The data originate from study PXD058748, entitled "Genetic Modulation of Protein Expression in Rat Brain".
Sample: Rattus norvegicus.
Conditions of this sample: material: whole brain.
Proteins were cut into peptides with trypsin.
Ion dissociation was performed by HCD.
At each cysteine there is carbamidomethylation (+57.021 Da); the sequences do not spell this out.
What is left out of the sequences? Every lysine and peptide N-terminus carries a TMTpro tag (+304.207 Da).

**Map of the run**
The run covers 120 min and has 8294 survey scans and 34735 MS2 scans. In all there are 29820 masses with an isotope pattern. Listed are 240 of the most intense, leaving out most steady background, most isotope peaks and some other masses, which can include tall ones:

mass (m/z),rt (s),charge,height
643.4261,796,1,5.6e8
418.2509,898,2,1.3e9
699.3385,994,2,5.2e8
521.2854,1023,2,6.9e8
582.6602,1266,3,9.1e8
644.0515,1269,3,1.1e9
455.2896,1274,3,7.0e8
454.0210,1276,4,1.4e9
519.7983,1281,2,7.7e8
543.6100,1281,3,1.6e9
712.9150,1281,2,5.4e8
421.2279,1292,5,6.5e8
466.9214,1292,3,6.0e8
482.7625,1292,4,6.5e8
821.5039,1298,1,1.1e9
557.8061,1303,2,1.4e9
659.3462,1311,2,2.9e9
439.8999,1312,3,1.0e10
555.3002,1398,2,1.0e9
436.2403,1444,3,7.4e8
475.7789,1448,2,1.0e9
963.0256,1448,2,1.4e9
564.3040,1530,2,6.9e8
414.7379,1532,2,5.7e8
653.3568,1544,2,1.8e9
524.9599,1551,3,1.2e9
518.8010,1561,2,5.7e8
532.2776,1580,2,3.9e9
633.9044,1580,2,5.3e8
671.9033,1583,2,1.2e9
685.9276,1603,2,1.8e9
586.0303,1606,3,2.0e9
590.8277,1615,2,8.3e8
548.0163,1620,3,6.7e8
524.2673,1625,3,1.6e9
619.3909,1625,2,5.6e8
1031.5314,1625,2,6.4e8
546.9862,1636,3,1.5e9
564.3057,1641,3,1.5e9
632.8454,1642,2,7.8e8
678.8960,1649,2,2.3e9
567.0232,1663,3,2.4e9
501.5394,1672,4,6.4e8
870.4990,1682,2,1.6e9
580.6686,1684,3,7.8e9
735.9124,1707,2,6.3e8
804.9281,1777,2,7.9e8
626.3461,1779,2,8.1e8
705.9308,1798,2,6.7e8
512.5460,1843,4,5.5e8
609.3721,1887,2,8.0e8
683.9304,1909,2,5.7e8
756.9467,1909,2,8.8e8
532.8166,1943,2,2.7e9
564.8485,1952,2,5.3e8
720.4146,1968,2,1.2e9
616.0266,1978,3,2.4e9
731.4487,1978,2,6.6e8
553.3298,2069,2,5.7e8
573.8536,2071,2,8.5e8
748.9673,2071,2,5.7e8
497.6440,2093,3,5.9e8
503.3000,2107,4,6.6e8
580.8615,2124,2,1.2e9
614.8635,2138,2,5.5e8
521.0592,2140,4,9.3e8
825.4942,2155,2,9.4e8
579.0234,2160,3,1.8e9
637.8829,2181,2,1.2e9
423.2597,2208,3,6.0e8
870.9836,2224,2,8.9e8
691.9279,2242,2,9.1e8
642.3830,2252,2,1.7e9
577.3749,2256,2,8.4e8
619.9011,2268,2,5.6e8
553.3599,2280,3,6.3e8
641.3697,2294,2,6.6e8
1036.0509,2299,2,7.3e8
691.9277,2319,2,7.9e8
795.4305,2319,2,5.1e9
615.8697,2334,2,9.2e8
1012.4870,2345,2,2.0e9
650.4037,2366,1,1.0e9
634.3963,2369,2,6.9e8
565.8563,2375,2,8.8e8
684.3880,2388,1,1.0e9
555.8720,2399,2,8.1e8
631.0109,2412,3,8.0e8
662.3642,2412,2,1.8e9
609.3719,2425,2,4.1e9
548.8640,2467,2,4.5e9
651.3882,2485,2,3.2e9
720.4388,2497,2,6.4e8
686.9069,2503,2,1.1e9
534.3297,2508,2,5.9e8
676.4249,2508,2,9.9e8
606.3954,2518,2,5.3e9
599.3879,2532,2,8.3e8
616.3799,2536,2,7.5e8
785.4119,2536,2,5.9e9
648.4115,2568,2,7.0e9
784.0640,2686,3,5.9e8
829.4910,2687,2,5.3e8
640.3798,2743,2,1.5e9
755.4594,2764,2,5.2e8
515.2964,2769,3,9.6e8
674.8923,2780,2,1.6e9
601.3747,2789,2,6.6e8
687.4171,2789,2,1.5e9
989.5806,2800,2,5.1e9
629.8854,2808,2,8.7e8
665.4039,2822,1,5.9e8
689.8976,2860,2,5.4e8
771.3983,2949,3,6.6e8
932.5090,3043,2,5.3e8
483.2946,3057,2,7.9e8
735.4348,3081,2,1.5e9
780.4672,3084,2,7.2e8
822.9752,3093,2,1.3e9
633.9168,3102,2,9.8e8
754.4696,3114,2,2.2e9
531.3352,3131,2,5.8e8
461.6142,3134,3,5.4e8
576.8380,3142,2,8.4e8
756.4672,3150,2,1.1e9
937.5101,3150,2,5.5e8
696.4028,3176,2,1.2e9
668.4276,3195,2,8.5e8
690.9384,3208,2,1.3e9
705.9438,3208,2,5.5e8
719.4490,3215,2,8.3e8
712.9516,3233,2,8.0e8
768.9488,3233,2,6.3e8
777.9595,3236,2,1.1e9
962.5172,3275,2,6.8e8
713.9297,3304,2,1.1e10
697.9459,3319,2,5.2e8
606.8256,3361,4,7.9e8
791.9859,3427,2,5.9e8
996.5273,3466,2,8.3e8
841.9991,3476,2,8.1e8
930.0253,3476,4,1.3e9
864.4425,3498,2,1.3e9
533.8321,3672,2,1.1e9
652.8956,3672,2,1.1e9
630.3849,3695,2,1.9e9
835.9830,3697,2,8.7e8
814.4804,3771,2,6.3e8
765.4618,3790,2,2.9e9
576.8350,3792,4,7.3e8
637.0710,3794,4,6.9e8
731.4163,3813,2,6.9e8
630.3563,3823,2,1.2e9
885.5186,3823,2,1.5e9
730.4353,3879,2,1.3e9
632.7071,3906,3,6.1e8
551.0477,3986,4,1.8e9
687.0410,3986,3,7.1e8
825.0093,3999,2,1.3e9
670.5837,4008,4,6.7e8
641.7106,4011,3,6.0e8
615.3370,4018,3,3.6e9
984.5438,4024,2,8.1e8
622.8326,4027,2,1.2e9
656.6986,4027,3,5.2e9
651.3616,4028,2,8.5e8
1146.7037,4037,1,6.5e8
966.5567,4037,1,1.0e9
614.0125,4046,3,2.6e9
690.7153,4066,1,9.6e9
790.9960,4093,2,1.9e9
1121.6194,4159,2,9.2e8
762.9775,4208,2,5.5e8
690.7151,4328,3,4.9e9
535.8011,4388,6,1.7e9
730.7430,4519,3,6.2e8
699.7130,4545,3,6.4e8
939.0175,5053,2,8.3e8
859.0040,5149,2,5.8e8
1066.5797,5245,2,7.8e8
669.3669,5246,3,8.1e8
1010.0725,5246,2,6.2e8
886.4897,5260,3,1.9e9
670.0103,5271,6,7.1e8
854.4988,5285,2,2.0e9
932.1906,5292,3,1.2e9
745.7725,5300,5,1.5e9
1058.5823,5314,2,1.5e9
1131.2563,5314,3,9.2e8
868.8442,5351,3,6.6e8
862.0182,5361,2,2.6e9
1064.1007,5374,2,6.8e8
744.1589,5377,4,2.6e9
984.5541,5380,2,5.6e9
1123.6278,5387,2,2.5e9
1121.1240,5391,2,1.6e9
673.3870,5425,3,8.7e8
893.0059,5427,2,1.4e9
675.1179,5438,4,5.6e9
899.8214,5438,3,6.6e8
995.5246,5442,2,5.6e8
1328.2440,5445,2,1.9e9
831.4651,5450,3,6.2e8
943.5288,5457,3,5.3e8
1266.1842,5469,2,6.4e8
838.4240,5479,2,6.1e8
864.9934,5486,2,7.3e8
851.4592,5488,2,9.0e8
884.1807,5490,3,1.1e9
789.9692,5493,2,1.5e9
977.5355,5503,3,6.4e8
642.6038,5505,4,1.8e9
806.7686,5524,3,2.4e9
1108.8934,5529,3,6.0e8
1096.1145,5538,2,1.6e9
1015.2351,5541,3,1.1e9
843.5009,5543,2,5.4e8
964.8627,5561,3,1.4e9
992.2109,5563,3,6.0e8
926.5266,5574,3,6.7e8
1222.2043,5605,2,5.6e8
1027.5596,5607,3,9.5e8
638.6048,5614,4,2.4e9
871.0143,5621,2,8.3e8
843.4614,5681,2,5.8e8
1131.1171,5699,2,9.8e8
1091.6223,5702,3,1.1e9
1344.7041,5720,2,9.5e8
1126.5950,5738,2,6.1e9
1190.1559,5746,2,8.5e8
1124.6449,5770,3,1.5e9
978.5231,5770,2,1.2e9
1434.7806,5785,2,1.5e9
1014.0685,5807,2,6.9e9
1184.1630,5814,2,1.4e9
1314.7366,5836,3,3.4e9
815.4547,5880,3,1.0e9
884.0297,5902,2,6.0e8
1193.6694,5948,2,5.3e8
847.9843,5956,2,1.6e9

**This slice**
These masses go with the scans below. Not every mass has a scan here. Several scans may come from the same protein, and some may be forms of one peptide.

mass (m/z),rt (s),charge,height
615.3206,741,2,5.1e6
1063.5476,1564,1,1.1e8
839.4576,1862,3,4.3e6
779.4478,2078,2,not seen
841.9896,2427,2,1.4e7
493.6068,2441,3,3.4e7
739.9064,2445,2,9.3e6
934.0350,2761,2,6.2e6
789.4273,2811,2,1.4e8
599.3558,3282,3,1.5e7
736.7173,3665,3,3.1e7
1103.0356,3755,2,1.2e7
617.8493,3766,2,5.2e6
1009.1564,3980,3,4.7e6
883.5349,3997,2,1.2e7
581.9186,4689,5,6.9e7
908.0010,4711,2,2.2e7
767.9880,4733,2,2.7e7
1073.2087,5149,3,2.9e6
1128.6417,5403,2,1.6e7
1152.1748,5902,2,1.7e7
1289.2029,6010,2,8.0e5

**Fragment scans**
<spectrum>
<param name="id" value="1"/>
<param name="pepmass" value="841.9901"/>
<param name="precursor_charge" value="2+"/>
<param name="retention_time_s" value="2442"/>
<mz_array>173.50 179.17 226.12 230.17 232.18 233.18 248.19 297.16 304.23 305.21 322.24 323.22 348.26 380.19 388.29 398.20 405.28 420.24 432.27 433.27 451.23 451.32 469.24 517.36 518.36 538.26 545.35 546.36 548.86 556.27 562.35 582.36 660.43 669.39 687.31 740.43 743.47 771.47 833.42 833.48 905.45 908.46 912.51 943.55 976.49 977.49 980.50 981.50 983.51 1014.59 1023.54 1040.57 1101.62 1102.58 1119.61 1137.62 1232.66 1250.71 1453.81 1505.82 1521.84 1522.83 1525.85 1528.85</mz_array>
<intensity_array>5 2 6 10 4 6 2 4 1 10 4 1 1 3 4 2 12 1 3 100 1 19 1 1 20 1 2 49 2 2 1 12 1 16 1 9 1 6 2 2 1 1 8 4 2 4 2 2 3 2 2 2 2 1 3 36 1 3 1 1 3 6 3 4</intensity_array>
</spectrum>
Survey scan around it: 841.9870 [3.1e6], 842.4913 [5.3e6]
Leading candidate: QIPQATASMK (99%)
Source protein: D-3-phosphoglycerate dehydrogenase (Phgdh, O08651)
Peak annotations:
m/z 451.32: y1
m/z 582.36: y2
m/z 669.39: y3
m/z 740.43: y4
m/z 912.51: y6
m/z 1040.57: y7
m/z 1137.62: y8
m/z 1250.71: y9
m/z 433.27: b1
m/z 546.36: b2
m/z 771.47: b4
m/z 943.55: b6
m/z 1014.59: b7
m/z 1101.62: b8
m/z 1232.66: b9
m/z 1023.54: y7-NH3
m/z 1119.61: y8-H2O
m/z 405.28: a1
m/z 518.36: a2
m/z 743.47: a4
m/z 833.48: precursor-NH3++
m/z 226.12: internal PQ
m/z 297.16: internal PQA
m/z 398.20: internal PQAT
m/z 469.24: internal PQATA
m/z 556.27: internal PQATAS
m/z 305.21: intact tag

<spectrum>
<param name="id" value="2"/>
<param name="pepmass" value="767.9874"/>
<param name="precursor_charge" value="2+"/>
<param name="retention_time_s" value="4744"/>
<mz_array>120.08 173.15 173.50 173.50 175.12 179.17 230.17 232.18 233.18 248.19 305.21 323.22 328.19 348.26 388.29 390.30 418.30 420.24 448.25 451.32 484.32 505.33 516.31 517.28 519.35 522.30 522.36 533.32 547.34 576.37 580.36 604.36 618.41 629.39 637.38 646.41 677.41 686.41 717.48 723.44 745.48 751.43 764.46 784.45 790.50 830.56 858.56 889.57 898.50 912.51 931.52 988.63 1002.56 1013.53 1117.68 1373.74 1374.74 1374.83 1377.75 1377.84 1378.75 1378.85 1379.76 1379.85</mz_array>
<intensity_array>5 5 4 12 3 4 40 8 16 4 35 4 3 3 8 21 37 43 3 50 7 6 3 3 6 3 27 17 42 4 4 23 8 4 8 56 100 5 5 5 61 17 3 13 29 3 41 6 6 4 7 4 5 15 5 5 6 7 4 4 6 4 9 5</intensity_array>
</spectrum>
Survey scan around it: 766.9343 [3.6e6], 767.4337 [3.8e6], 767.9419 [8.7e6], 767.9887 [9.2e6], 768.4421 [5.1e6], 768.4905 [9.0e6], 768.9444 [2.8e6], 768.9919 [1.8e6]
Leading candidate: IEVVLPEK (99%)
Source protein: Apoptosis-inducing factor 3 (Aifm3, D3ZF03)
Peak annotations:
m/z 451.32: y1
m/z 580.36: y2
m/z 677.41: y3
m/z 790.50: y4
m/z 889.57: y5
m/z 988.63: y6
m/z 1117.68: y7
m/z 418.30: b1
m/z 547.34: b2
m/z 646.41: b3
m/z 745.48: b4
m/z 858.56: b5
m/z 390.30: a1
m/z 519.35: a2
m/z 618.41: a3
m/z 717.48: a4
m/z 830.56: a5
m/z 328.19: internal EVV
m/z 305.21: intact tag

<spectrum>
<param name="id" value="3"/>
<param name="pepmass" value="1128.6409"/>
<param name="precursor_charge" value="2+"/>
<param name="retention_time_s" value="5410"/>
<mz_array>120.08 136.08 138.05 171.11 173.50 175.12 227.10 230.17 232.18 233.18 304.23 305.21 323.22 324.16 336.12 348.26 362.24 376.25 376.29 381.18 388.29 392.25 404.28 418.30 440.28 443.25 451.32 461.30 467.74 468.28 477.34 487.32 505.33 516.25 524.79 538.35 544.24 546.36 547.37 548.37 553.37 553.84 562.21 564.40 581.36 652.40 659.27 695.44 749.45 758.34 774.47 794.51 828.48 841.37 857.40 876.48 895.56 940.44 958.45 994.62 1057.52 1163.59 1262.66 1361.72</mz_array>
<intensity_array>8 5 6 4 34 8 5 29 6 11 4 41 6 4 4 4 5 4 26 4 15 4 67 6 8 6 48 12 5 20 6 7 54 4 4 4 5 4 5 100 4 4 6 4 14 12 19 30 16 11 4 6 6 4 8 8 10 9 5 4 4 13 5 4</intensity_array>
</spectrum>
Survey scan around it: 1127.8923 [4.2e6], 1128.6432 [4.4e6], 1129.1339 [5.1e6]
Leading candidate: VTPPEGYDVVTVFPK (99%)
Source protein: PDZ and LIM domain protein 1 (Pdlim1, P52944)
Peak annotations:
m/z 451.32: y1
m/z 548.37: y2
m/z 695.44: y3
m/z 794.51: y4
m/z 895.56: y5
m/z 994.62: y6
m/z 876.48: y13++
m/z 404.28: b1
m/z 505.33: b2
m/z 828.48: b5
m/z 1163.59: b8
m/z 1262.66: b9
m/z 1361.72: b10
m/z 487.32: b2-H2O
m/z 376.29: a1
m/z 477.34: a2
m/z 227.10: internal PE
m/z 324.16: internal PPE
m/z 336.12: internal GYD
m/z 381.18: internal PPEG
m/z 544.24: internal PPEGY
m/z 562.21: internal PEGYD
m/z 659.27: internal PPEGYD
m/z 120.08: immonium F
m/z 136.08: immonium Y
m/z 305.21: intact tag

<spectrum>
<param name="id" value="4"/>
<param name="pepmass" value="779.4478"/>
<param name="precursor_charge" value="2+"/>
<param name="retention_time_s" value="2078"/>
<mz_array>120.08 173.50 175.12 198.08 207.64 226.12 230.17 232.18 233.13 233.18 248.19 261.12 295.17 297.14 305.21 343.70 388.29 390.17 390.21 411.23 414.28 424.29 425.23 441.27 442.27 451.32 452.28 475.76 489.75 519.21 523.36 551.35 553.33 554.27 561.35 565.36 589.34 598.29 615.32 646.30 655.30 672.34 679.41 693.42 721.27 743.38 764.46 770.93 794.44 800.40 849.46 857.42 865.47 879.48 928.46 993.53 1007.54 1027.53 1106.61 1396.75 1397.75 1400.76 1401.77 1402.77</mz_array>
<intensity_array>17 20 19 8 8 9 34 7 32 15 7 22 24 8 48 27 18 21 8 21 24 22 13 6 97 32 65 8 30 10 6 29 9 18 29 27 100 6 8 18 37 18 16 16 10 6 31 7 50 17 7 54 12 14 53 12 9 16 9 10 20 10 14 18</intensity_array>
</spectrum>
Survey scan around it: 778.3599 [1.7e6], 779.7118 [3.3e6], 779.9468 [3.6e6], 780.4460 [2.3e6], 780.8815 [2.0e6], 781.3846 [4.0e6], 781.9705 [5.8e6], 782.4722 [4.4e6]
Leading candidate: FVQDAQNK (99%)
Source protein: Inositol polyphosphate-5-phosphatase F (Inpp5f, A0A8I5ZLP4)
Peak annotations:
m/z 451.32: y1
m/z 565.36: y2
m/z 693.42: y3
m/z 764.46: y4
m/z 879.48: y5
m/z 1007.54: y6
m/z 1106.61: y7
m/z 452.28: b1
m/z 551.35: b2
m/z 679.41: b3
m/z 794.44: b4
m/z 865.47: b5
m/z 993.53: b6
m/z 424.29: a1
m/z 523.36: a2
m/z 770.93: precursor-NH3++
m/z 120.08: immonium F
m/z 305.21: intact tag

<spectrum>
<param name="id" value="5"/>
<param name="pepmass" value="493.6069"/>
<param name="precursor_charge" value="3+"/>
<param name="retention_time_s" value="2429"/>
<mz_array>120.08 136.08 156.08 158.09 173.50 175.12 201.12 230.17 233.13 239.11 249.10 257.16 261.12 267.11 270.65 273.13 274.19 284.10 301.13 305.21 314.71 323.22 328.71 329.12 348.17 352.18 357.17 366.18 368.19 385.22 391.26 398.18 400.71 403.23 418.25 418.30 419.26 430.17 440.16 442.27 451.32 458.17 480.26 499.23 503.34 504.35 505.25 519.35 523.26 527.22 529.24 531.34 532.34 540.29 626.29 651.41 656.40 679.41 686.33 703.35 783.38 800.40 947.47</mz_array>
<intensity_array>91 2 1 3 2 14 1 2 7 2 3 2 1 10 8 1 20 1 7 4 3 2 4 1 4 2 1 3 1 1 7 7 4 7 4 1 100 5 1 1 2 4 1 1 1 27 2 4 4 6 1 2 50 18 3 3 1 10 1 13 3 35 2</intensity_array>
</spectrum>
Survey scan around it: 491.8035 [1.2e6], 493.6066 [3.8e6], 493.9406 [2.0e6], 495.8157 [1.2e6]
Leading candidate: NIFPYHEVR (99%)
Source protein: Glycogen debranching enzyme (Agl, A6HVA9)
Peak annotations:
m/z 175.12: y1
m/z 274.19: y2
m/z 403.23: y3
m/z 540.29: y4
m/z 270.65: y4++
m/z 703.35: y5
m/z 352.18: y5++
m/z 800.40: y6
m/z 400.71: y6++
m/z 947.47: y7
m/z 419.26: b1
m/z 532.34: b2
m/z 679.41: b3
m/z 158.09: y1-NH3
m/z 257.16: y2-NH3
m/z 385.22: y3-H2O
m/z 523.26: y4-NH3
m/z 686.33: y5-NH3
m/z 783.38: y6-NH3
m/z 391.26: a1
m/z 504.35: a2
m/z 651.41: a3
m/z 233.13: internal PY-CO
m/z 239.11: internal HE-CO
m/z 249.10: internal HE-H2O
m/z 261.12: internal PY
m/z 267.11: internal HE
m/z 273.13: internal YH-CO
m/z 301.13: internal YH
m/z 348.17: internal HEV-H2O
m/z 366.18: internal HEV
m/z 398.18: internal PYH
m/z 430.17: internal YHE
m/z 527.22: internal PYHE
m/z 529.24: internal YHEV
m/z 626.29: internal PYHEV
m/z 120.08: immonium F
m/z 136.08: immonium Y
m/z 305.21: intact tag

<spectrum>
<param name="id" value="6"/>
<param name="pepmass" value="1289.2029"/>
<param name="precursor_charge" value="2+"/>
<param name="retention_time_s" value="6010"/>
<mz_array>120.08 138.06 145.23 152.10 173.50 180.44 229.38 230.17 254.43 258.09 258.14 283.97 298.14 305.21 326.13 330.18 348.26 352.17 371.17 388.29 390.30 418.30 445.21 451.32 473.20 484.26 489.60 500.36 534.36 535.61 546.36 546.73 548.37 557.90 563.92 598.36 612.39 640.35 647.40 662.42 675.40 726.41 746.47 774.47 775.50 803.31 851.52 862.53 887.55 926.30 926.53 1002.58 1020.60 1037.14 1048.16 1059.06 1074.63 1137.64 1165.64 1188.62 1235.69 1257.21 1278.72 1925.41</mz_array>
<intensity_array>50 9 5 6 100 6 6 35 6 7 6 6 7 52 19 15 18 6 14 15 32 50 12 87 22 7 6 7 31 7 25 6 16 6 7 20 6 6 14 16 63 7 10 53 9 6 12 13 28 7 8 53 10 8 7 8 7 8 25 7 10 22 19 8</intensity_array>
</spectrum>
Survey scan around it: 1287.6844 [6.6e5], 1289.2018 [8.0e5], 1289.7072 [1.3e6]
Leading candidate: LQEVLDYLTNSASLQM[Oxidation]K (99%)
Source protein: NEDD8-activating enzyme E1 catalytic subunit (Uba3, Q99MI7)
Peak annotations:
m/z 451.32: y1
m/z 598.36: y2
m/z 726.41: y3
m/z 926.53: y5
m/z 418.30: b1
m/z 546.36: b2
m/z 675.40: b3
m/z 774.47: b4
m/z 887.55: b5
m/z 1002.58: b6
m/z 1165.64: b7
m/z 1278.72: b8
m/z 534.36: y2-CH4SO
m/z 662.42: y3-CH4SO
m/z 775.50: y4-CH4SO
m/z 862.53: y5-CH4SO
m/z 1020.60: y7-CH4SO
m/z 1235.69: y9-CH4SO
m/z 390.30: a1
m/z 647.40: a3
m/z 746.47: a4
m/z 1137.64: a7
m/z 1257.21: precursor-CH4SO++
m/z 305.21: intact tag

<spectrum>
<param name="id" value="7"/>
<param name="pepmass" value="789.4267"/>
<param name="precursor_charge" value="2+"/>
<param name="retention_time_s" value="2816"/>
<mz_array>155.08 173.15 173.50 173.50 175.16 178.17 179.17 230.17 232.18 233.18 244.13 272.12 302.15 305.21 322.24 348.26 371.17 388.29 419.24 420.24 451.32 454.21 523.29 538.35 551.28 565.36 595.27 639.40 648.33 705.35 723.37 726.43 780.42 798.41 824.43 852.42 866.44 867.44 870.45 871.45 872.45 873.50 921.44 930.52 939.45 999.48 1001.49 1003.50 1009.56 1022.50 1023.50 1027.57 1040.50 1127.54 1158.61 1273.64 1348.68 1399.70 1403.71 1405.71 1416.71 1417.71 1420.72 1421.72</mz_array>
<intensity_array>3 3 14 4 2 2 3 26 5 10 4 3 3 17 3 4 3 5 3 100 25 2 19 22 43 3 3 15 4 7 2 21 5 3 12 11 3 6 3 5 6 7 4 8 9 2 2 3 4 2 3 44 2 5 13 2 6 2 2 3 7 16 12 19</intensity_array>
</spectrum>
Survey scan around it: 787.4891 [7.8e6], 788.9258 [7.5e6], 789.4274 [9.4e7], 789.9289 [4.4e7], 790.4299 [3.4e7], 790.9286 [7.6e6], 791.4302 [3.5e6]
Leading candidate: DMPGFSTSK (99%)
Source protein: Isovaleryl-CoA dehydrogenase, mitochondrial (Ivd, P12007)
Peak annotations:
m/z 451.32: y1
m/z 538.35: y2
m/z 639.40: y3
m/z 726.43: y4
m/z 873.50: y5
m/z 930.52: y6
m/z 1027.57: y7
m/z 1158.61: y8
m/z 420.24: b1
m/z 551.28: b2
m/z 648.33: b3
m/z 705.35: b4
m/z 852.42: b5
m/z 939.45: b6
m/z 1040.50: b7
m/z 1127.54: b8
m/z 1009.56: y7-H2O
m/z 921.44: b6-H2O
m/z 1022.50: b7-H2O
m/z 523.29: a2
m/z 824.43: a5
m/z 780.42: precursor-H2O++
m/z 155.08: internal PG
m/z 302.15: internal PGF
m/z 305.21: intact tag

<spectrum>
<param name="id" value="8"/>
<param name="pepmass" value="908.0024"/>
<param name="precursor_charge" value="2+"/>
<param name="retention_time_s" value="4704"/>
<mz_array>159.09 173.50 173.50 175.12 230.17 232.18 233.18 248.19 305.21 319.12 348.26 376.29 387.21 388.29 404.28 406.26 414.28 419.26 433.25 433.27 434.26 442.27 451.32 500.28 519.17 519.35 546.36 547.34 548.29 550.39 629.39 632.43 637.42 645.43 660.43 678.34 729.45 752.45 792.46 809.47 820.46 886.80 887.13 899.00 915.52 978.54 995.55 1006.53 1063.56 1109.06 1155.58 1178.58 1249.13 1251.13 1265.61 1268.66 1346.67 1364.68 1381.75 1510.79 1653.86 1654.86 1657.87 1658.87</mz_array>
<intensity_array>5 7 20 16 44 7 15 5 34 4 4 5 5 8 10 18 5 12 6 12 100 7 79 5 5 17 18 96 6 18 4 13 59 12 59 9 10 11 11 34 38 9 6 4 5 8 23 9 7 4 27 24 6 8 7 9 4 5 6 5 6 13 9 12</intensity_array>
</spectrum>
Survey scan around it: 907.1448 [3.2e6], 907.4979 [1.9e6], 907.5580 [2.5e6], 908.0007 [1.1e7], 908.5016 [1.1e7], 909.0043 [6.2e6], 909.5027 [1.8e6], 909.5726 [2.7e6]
Leading candidate: ELICWGDSVK (99%)
Source protein: Glycogen debranching enzyme (Agl, A6HVA9)
Peak annotations:
m/z 451.32: y1
m/z 550.39: y2
m/z 637.42: y3
m/z 752.45: y4
m/z 809.47: y5
m/z 995.55: y6
m/z 1155.58: y7
m/z 1268.66: y8
m/z 1381.75: y9
m/z 434.26: b1
m/z 547.34: b2
m/z 660.43: b3
m/z 820.46: b4
m/z 1006.53: b5
m/z 1063.56: b6
m/z 1178.58: b7
m/z 1265.61: b8
m/z 1364.68: b9
m/z 1346.67: b9-H2O
m/z 406.26: a1
m/z 519.35: a2
m/z 632.43: a3
m/z 792.46: a4
m/z 978.54: a5
m/z 899.00: precursor-H2O++
m/z 387.21: internal LIC
m/z 519.17: internal CWGD
m/z 159.09: immonium W
m/z 305.21: intact tag

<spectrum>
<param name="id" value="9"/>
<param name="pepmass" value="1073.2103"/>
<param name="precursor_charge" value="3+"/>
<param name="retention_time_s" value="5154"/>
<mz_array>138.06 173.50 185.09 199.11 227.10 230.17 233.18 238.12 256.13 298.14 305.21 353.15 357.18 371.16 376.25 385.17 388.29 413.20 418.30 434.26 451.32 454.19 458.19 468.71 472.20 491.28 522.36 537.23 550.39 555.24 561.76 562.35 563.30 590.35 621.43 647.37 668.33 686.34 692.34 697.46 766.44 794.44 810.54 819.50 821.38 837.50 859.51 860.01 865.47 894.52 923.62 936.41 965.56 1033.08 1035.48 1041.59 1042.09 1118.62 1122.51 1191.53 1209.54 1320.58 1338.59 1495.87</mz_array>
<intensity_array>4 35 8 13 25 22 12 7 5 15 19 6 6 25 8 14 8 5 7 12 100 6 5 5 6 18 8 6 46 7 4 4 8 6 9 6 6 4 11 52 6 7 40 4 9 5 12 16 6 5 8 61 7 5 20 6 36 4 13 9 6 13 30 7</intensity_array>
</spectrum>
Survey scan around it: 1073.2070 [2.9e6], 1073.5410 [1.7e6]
Leading candidate: EEEEDVSSEPEASPSADTTILFVK (99%)
Source protein: Translocon-associated protein subunit alpha (Ssr1, Q7TPJ0)
Peak annotations:
m/z 451.32: y1
m/z 550.39: y2
m/z 697.46: y3
m/z 810.54: y4
m/z 923.62: y5
m/z 1495.87: y11
m/z 434.26: b1
m/z 563.30: b2
m/z 692.34: b3
m/z 821.38: b4
m/z 936.41: b5
m/z 1035.48: b6
m/z 1122.51: b7
m/z 1209.54: b8
m/z 1338.59: b9
m/z 1191.53: b8-H2O
m/z 1320.58: b9-H2O
m/z 185.09: internal SP
m/z 199.11: internal EP-CO
m/z 227.10: internal EP
m/z 238.12: internal ASP-H2O
m/z 256.13: internal ASP
m/z 298.14: internal PEA
m/z 371.16: internal PSAD
m/z 385.17: internal PEAS
m/z 472.20: internal PSADT
m/z 305.21: intact tag

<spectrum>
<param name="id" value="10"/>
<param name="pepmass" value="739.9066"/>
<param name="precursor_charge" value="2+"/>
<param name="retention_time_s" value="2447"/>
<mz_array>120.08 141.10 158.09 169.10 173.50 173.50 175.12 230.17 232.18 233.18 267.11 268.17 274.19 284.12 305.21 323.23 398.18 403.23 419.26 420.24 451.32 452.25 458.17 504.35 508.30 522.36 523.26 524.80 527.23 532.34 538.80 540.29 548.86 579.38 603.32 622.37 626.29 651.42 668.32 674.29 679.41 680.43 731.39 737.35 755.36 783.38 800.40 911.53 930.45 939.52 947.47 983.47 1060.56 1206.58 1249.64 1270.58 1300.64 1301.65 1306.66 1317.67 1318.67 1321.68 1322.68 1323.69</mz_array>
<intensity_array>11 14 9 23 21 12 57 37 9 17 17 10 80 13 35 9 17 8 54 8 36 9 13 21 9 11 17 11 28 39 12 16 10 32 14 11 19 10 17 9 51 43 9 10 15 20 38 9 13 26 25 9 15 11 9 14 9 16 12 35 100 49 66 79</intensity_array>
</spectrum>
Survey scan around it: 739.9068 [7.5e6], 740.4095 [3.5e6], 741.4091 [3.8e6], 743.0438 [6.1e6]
The same neutral mass as scan 5, in a different charge state and at about the same time. Recurring here: scan 5's b2, b3, y1, y2, y3, y4, y6 and y7.
Leading candidate: NIFPYHEVR (99%)
Source protein: Glycogen debranching enzyme (Agl, A6HVA9)
Peak annotations:
m/z 175.12: y1
m/z 274.19: y2
m/z 403.23: y3
m/z 540.29: y4
m/z 800.40: y6
m/z 947.47: y7
m/z 1060.56: y8
m/z 419.26: b1
m/z 532.34: b2
m/z 679.41: b3
m/z 939.52: b5
m/z 538.80: b6++
m/z 603.32: b7++
m/z 158.09: y1-NH3
m/z 523.26: y4-NH3
m/z 783.38: y6-NH3
m/z 930.45: y7-NH3
m/z 504.35: a2
m/z 651.42: a3
m/z 911.53: a5
m/z 731.39: precursor-NH3++
m/z 398.18: internal PYH
m/z 527.23: internal PYHE
m/z 626.29: internal PYHEV
m/z 120.08: immonium F
m/z 305.21: intact tag

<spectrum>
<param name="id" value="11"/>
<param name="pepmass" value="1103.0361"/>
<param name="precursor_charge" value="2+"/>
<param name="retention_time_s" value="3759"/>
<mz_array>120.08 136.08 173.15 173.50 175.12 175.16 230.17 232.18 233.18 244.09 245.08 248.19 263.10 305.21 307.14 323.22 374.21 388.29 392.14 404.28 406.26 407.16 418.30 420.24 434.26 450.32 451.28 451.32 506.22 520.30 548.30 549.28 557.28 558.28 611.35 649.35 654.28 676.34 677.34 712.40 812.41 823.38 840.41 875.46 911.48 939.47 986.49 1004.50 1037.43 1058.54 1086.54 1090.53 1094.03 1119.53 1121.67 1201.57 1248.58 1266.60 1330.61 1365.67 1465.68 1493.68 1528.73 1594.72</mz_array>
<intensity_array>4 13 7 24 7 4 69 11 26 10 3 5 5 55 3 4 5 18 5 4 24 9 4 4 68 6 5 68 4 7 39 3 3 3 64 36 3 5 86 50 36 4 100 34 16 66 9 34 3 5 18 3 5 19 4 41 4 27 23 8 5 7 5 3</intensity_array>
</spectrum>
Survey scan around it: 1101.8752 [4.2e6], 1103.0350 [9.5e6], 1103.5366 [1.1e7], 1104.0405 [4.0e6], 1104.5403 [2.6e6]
Leading candidate: ENEYVFDEYTCK (99%)
Source protein: Metabotropic glutamate receptor 5 (Grm5, P31424)
Peak annotations:
m/z 451.32: y1
m/z 611.35: y2
m/z 712.40: y3
m/z 875.46: y4
m/z 1004.50: y5
m/z 1119.53: y6
m/z 1266.60: y7
m/z 1365.67: y8
m/z 1528.73: y9
m/z 434.26: b1
m/z 548.30: b2
m/z 677.34: b3
m/z 840.41: b4
m/z 939.47: b5
m/z 1086.54: b6
m/z 1201.57: b7
m/z 1330.61: b8
m/z 1493.68: b9
m/z 1594.72: b10
m/z 986.49: y5-H2O
m/z 1248.58: y7-H2O
m/z 823.38: b4-NH3
m/z 406.26: a1
m/z 520.30: a2
m/z 649.35: a3
m/z 812.41: a4
m/z 911.48: a5
m/z 1058.54: a6
m/z 1465.68: a9
m/z 1094.03: precursor-H2O++
m/z 244.09: internal NE
m/z 245.08: internal DE
m/z 263.10: internal FD
m/z 392.14: internal FDE
m/z 407.16: internal NEY
m/z 506.22: internal NEYV
m/z 120.08: immonium F
m/z 136.08: immonium Y
m/z 305.21: intact tag

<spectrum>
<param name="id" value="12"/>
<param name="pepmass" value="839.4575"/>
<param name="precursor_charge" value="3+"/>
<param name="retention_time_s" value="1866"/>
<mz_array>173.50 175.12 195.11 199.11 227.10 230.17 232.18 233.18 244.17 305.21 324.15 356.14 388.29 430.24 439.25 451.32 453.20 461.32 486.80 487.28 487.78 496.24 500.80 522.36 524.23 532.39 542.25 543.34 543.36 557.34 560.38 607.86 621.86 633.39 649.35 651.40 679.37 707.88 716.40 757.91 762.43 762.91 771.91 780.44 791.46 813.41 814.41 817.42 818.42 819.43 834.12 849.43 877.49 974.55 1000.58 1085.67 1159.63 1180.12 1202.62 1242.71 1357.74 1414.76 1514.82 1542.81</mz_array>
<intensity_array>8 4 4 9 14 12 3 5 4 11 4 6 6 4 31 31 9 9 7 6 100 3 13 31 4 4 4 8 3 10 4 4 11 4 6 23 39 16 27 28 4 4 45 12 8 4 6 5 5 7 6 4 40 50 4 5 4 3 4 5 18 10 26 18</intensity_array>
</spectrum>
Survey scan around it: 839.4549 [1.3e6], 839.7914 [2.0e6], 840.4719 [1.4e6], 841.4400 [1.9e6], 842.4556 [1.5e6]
Leading candidate: RVPSQQIEDGQPPEEAK (99%)
Source protein: Ankyrin 3 (Ank3, A0ABK0M8U1)
Peak annotations:
m/z 451.32: y1
m/z 522.36: y2
m/z 651.40: y3
m/z 780.44: y4
m/z 877.49: y5
m/z 439.25: y5++
m/z 974.55: y6
m/z 487.78: y6++
m/z 1159.63: y8
m/z 461.32: b1
m/z 560.38: b2
m/z 1000.58: b6
m/z 500.80: b6++
m/z 557.34: b7++
m/z 1242.71: b8
m/z 621.86: b8++
m/z 1357.74: b9
m/z 679.37: b9++
m/z 1414.76: b10
m/z 707.88: b10++
m/z 1542.81: b11
m/z 771.91: b11++
m/z 633.39: y3-H2O
m/z 762.43: y4-H2O
m/z 430.24: y5-H2O++
m/z 814.41: y12-NH3++
m/z 543.36: b2-NH3
m/z 762.91: b11-H2O++
m/z 532.39: a2
m/z 1514.82: a11
m/z 195.11: internal PP
m/z 199.11: internal PE-CO
m/z 227.10: internal PE
m/z 324.15: internal PPE
m/z 356.14: internal PEE
m/z 453.20: internal PPEE
m/z 524.23: internal PPEEA
m/z 305.21: intact tag

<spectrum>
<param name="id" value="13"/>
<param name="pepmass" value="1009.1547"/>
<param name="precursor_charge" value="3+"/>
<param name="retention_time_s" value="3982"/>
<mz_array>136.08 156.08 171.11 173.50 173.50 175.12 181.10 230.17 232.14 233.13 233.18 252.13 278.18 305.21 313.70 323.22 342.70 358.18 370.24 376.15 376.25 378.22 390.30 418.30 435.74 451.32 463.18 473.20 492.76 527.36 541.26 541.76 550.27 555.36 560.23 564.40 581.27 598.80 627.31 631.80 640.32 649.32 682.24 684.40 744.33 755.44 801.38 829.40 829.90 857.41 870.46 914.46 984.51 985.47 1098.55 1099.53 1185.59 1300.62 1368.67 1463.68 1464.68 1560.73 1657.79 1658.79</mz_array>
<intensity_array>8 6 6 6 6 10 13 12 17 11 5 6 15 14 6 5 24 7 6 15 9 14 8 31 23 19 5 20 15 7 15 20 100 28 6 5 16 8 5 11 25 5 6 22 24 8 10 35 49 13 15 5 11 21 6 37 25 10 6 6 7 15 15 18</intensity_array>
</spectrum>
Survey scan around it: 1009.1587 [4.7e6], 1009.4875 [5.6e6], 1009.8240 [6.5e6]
Leading candidate: LHEADNDPTAPPYDSIQIYGYEGR (99%)
Source protein: Cadherin-8 (Cdh8, O54800)
Peak annotations:
m/z 175.12: y1
m/z 232.14: y2
m/z 181.10: y3++
m/z 581.27: y5
m/z 744.33: y6
m/z 857.41: y7
m/z 985.47: y8
m/z 1098.55: y9
m/z 1185.59: y10
m/z 1300.62: y11
m/z 1463.68: y12
m/z 1560.73: y13
m/z 1657.79: y14
m/z 829.40: y14++
m/z 418.30: b1
m/z 555.36: b2
m/z 278.18: b2++
m/z 684.40: b3
m/z 342.70: b3++
m/z 755.44: b4
m/z 378.22: b4++
m/z 870.46: b5
m/z 435.74: b5++
m/z 984.51: b6
m/z 492.76: b6++
m/z 1099.53: b7
m/z 550.27: b7++
m/z 598.80: b8++
m/z 649.32: b9++
m/z 1368.67: b10
m/z 541.26: b7-H2O++
m/z 541.76: b7-NH3++
m/z 640.32: b9-H2O++
m/z 390.30: a1
m/z 527.36: a2
m/z 358.18: internal PPY
m/z 376.15: internal PYD
m/z 463.18: internal PYDS
m/z 473.20: internal PPYD
m/z 560.23: internal PPYDS
m/z 627.31: internal PTAPPY
m/z 136.08: immonium Y
m/z 305.21: intact tag
m/z 829.90: y14++ isotope
m/z 1464.68: y12 isotope
m/z 1658.79: y14 isotope

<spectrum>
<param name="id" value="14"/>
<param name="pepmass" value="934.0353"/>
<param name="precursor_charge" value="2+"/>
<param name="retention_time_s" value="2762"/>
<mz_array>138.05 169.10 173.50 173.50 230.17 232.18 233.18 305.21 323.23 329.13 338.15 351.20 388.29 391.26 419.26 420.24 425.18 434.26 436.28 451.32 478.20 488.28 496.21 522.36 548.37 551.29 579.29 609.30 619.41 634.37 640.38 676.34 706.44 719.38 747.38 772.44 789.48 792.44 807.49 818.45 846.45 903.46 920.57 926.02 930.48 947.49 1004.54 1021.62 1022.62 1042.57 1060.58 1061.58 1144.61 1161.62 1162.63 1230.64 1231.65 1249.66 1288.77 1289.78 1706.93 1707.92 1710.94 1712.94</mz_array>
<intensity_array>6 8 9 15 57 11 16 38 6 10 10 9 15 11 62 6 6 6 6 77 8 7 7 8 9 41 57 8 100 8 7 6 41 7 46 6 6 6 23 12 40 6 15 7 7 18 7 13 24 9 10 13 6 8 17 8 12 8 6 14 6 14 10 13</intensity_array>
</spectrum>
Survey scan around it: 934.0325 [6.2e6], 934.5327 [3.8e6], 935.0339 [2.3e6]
Leading candidate: NCPAVTLTSPAK (99%)
Source protein: Transcription factor 20 (Tcf20, A0A8I5YBI4)
Peak annotations:
m/z 451.32: y1
m/z 522.36: y2
m/z 619.41: y3
m/z 706.44: y4
m/z 807.49: y5
m/z 920.57: y6
m/z 1021.62: y7
m/z 1288.77: y10
m/z 419.26: b1
m/z 579.29: b2
m/z 676.34: b3
m/z 747.38: b4
m/z 846.45: b5
m/z 947.49: b6
m/z 1060.58: b7
m/z 1161.62: b8
m/z 789.48: y5-H2O
m/z 1042.57: b7-H2O
m/z 1230.64: b9-H2O
m/z 391.26: a1
m/z 551.29: a2
m/z 719.38: a4
m/z 818.45: a5
m/z 169.10: internal PA
m/z 329.13: internal CPA
m/z 305.21: intact tag
m/z 1061.58: b7 isotope
m/z 1231.65: b9-H2O isotope

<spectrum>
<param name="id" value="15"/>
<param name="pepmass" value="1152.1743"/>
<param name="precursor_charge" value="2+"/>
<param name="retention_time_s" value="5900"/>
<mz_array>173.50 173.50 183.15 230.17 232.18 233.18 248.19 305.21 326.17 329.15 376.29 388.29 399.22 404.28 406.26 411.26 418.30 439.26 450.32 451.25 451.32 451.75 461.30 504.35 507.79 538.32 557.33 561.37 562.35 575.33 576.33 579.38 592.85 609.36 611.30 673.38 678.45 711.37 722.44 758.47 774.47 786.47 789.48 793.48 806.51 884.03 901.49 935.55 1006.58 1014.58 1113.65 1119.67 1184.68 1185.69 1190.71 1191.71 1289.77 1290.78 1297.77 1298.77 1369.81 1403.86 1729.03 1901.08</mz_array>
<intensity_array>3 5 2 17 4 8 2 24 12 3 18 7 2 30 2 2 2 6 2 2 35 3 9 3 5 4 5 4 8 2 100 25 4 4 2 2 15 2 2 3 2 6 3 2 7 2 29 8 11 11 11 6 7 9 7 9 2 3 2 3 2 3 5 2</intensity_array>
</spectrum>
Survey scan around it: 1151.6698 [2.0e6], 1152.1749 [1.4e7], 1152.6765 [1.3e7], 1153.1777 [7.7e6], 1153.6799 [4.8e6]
Leading candidate: VGDPLDLVALAEQVQK (99%)
Source protein: Similar to human chromosome 1 open reading frame 50 (C5h1orf50, D4A7G9)
Peak annotations:
m/z 451.32: y1
m/z 579.38: y2
m/z 678.45: y3
m/z 806.51: y4
m/z 935.55: y5
m/z 1006.58: y6
m/z 1119.67: y7
m/z 1190.71: y8
m/z 1289.77: y9
m/z 404.28: b1
m/z 461.30: b2
m/z 576.33: b3
m/z 673.38: b4
m/z 786.47: b5
m/z 901.49: b6
m/z 1014.58: b7
m/z 1113.65: b8
m/z 1184.68: b9
m/z 1297.77: b10
m/z 561.37: y2-H2O
m/z 562.35: y2-NH3
m/z 789.48: y4-NH3
m/z 376.29: a1
m/z 758.47: a5
m/z 326.17: internal DPL
m/z 329.15: internal AEQ
m/z 399.22: internal DLVA
m/z 439.26: internal PLDL
m/z 538.32: internal PLDLV
m/z 609.36: internal PLDLVA
m/z 305.21: intact tag
m/z 1185.69: b9 isotope
m/z 1191.71: y8 isotope
m/z 1290.78: y9 isotope
m/z 1298.77: b10 isotope

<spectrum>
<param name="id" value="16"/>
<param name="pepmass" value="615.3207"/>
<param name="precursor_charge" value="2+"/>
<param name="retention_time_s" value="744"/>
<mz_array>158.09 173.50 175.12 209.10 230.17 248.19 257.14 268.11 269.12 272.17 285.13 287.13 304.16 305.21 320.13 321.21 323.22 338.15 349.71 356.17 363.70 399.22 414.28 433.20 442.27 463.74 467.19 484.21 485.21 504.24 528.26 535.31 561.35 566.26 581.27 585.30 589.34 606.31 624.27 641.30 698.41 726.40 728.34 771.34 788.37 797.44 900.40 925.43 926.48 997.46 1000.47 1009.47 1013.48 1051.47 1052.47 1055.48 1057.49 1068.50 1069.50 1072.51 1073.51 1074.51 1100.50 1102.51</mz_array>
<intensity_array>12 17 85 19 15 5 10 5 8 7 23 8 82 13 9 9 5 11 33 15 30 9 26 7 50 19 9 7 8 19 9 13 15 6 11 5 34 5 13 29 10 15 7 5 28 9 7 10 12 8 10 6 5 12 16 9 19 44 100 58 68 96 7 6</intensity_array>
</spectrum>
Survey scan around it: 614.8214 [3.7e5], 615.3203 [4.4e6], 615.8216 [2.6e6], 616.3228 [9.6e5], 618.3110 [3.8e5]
Leading candidate: HFHAEER (99%)
Source protein: Apoptosis-inducing factor 3 (Aifm3, D3ZF03)
Peak annotations:
m/z 175.12: y1
m/z 304.16: y2
m/z 433.20: y3
m/z 504.24: y4
m/z 641.30: y5
m/z 788.37: y6
m/z 442.27: b1
m/z 589.34: b2
m/z 726.40: b3
m/z 797.44: b4
m/z 399.22: b4++
m/z 926.48: b5
m/z 463.74: b5++
m/z 528.26: b6++
m/z 158.09: y1-NH3
m/z 287.13: y2-NH3
m/z 624.27: y5-NH3
m/z 771.34: y6-NH3
m/z 414.28: a1
m/z 561.35: a2
m/z 698.41: a3
m/z 606.31: precursor-H2O++
m/z 320.13: internal HAE-H2O
m/z 338.15: internal HAE
m/z 356.17: internal FHA
m/z 467.19: internal HAEE
m/z 485.21: internal FHAE
m/z 305.21: intact tag

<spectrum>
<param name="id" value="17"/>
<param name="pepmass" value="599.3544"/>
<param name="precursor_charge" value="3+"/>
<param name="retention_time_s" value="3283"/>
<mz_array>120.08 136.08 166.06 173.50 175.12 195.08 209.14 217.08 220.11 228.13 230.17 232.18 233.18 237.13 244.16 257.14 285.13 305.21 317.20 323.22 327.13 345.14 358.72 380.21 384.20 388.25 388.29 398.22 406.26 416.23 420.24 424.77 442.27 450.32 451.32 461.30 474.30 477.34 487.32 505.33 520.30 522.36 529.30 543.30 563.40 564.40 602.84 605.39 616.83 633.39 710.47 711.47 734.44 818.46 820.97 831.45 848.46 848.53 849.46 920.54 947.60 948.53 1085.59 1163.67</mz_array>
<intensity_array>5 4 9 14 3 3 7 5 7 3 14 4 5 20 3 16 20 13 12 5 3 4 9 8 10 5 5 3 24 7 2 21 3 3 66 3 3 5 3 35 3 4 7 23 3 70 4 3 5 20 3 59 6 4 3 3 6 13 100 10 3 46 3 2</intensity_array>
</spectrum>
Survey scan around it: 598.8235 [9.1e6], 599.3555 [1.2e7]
Leading candidate: TVQTDVHFLK (99%)
Source protein: Integrin subunit alpha 6 (Itga6, A0ABK0LL92)
Peak annotations:
m/z 451.32: y1
m/z 564.40: y2
m/z 711.47: y3
m/z 848.53: y4
m/z 424.77: y4++
m/z 947.60: y5
m/z 474.30: y5++
m/z 1163.67: y7
m/z 406.26: b1
m/z 505.33: b2
m/z 633.39: b3
m/z 734.44: b4
m/z 849.46: b5
m/z 948.53: b6
m/z 1085.59: b7
m/z 543.30: b7++
m/z 616.83: b8++
m/z 487.32: b2-H2O
m/z 831.45: b5-H2O
m/z 477.34: a2
m/z 605.39: a3
m/z 920.54: a6
m/z 209.14: internal VH-CO
m/z 217.08: internal TD
m/z 228.13: internal VQ
m/z 237.13: internal VH
m/z 257.14: internal HF-CO
m/z 285.13: internal HF
m/z 327.13: internal QTD-H2O
m/z 345.14: internal QTD
m/z 384.20: internal VHF
m/z 398.22: internal HFL
m/z 120.08: immonium F
m/z 305.21: intact tag

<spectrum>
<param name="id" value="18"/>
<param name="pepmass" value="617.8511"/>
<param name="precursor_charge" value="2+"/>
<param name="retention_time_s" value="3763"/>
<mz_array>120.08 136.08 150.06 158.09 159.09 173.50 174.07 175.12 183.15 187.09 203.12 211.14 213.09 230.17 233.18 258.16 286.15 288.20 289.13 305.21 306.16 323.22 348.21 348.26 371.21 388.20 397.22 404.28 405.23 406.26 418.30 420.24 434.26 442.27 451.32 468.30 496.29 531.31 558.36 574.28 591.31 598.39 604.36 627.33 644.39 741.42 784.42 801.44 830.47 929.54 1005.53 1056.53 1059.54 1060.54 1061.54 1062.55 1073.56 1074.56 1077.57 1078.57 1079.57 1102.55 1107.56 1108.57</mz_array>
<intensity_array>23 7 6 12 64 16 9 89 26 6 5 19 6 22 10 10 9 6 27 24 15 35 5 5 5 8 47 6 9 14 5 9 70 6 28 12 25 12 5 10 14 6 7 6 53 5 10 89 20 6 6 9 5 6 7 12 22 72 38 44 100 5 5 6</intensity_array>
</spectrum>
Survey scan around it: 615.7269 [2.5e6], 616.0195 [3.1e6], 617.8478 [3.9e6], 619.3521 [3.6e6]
Leading candidate: EPIWVMR (99%)
Source protein: Amyloid-beta A4 precursor protein-binding family A member 1 (Apba1, O35430)
Peak annotations:
m/z 175.12: y1
m/z 306.16: y2
m/z 405.23: y3
m/z 591.31: y4
m/z 801.44: y6
m/z 434.26: b1
m/z 531.31: b2
m/z 644.39: b3
m/z 830.47: b4
m/z 929.54: b5
m/z 158.09: y1-NH3
m/z 289.13: y2-NH3
m/z 388.20: y3-NH3
m/z 574.28: y4-NH3
m/z 784.42: y6-NH3
m/z 406.26: a1
m/z 183.15: internal PI-CO
m/z 211.14: internal PI
m/z 258.16: internal WV-CO
m/z 286.15: internal WV
m/z 397.22: internal PIW
m/z 496.29: internal PIWV
m/z 627.33: internal PIWVM
m/z 159.09: immonium W
m/z 305.21: intact tag

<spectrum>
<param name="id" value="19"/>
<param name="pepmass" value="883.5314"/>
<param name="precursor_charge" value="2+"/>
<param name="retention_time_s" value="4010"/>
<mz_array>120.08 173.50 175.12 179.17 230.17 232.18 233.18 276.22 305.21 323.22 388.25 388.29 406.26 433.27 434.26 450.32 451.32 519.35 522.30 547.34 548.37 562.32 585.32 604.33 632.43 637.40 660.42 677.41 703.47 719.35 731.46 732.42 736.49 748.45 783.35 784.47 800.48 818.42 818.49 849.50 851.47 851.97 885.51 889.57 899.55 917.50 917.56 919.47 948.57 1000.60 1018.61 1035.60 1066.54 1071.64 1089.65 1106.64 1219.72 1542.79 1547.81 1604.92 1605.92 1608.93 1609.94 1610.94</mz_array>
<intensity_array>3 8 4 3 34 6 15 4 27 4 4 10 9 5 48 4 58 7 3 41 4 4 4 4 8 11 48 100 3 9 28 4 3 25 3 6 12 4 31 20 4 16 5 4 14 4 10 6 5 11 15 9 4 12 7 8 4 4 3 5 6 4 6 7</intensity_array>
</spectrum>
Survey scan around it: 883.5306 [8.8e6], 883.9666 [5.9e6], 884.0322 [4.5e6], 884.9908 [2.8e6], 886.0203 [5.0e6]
Leading candidate: ELLASVTAPEK (99%)
Source protein: Alpha-2 antiplasmin (Serpinf1, Q68G45)
Peak annotations:
m/z 451.32: y1
m/z 677.41: y3
m/z 748.45: y4
m/z 849.50: y5
m/z 948.57: y6
m/z 1035.60: y7
m/z 1106.64: y8
m/z 1219.72: y9
m/z 434.26: b1
m/z 547.34: b2
m/z 660.42: b3
m/z 731.46: b4
m/z 818.49: b5
m/z 917.56: b6
m/z 1018.61: b7
m/z 1089.65: b8
m/z 800.48: b5-H2O
m/z 899.55: b6-H2O
m/z 1000.60: b7-H2O
m/z 1071.64: b8-H2O
m/z 406.26: a1
m/z 519.35: a2
m/z 632.43: a3
m/z 703.47: a4
m/z 889.57: a6
m/z 305.21: intact tag

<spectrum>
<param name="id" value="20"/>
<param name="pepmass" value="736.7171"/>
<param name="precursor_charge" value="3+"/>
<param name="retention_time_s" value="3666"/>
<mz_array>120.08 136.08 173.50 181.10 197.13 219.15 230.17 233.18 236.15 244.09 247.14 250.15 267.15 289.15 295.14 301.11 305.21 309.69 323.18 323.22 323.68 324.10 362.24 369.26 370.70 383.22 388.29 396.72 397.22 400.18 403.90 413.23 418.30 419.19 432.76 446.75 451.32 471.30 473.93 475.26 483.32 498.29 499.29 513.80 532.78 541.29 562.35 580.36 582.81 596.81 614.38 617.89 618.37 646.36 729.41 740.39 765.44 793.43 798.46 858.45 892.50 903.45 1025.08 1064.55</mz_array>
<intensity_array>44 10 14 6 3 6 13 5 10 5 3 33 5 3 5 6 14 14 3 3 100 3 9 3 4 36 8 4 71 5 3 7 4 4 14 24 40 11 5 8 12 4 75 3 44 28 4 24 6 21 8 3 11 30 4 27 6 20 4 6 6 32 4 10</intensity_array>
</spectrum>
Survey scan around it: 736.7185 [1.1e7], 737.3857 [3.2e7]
Leading candidate: GHFFVGDQIYCEK (99%)
Source protein: PDZ and LIM domain protein 1 (Pdlim1, P52944)
Peak annotations:
m/z 451.32: y1
m/z 580.36: y2
m/z 740.39: y3
m/z 370.70: y3++
m/z 903.45: y4
m/z 362.24: b1
m/z 499.29: b2
m/z 250.15: b2++
m/z 646.36: b3
m/z 323.68: b3++
m/z 793.43: b4
m/z 397.22: b4++
m/z 892.50: b5
m/z 446.75: b5++
m/z 475.26: b6++
m/z 1064.55: b7
m/z 532.78: b7++
m/z 596.81: b8++
m/z 562.35: y2-H2O
m/z 471.30: a2
m/z 618.37: a3
m/z 765.44: a4
m/z 219.15: internal FV-CO
m/z 244.09: internal DQ
m/z 247.14: internal FV
m/z 267.15: internal FF-CO
m/z 295.14: internal FF
m/z 301.11: internal GDQ
m/z 324.10: internal YC
m/z 400.18: internal VGDQ
m/z 419.19: internal FVGD
m/z 120.08: immonium F
m/z 136.08: immonium Y
m/z 305.21: intact tag

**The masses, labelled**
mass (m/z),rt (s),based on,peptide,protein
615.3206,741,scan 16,HFHAEER,Aifm3
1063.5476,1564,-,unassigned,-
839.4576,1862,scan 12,RVPSQQIEDGQPPEEAK,Ank3
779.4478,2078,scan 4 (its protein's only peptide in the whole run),FVQDAQNK,Inpp5f (rests on one peptide)
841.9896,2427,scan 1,QIPQATASMK,Phgdh
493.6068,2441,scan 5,NIFPYHEVR,Agl
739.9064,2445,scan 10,NIFPYHEVR,Agl
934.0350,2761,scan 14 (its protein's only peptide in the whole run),NCPAVTLTSPAK,Tcf20 (rests on one peptide)
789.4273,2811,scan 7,DMPGFSTSK,Ivd
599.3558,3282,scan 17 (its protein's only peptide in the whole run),TVQTDVHFLK,Itga6 (rests on one peptide)
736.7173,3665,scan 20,GHFFVGDQIYCEK,Pdlim1
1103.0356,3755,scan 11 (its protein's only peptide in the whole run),ENEYVFDEYTCK,Grm5 (rests on one peptide)
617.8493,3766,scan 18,EPIWVMR,Apba1
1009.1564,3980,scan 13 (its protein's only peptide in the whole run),LHEADNDPTAPPYDSIQIYGYEGR,Cdh8 (rests on one peptide)
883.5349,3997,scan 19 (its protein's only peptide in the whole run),ELLASVTAPEK,Serpinf1 (rests on one peptide)
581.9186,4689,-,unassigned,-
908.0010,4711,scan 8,ELICWGDSVK,Agl
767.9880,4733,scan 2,IEVVLPEK,Aifm3
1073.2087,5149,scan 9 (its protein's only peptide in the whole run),EEEEDVSSEPEASPSADTTILFVK,Ssr1 (rests on one peptide)
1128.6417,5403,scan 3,VTPPEGYDVVTVFPK,Pdlim1
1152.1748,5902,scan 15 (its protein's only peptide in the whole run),VGDPLDLVALAEQVQK,C5h1orf50 (rests on one peptide)
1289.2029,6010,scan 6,LQEVLDYLTNSASLQM[Oxidation]K,Uba3

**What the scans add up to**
- Scans 2 and 16: 2 peptides of Apoptosis-inducing factor 3 (Aifm3, D3ZF03). These scans cover residues 15-22 and 48-54 of its 604 residues.
- Scans 3 and 20: 2 peptides of PDZ and LIM domain protein 1 (Pdlim1, P52944). These scans cover residues 295-307 and 313-327 of its 327 residues.
- Scans 5, 8 and 10: 2 peptides of Glycogen debranching enzyme (Agl, A6HVA9). These scans cover residues 483-492 and 1304-1312 of its 1532 residues.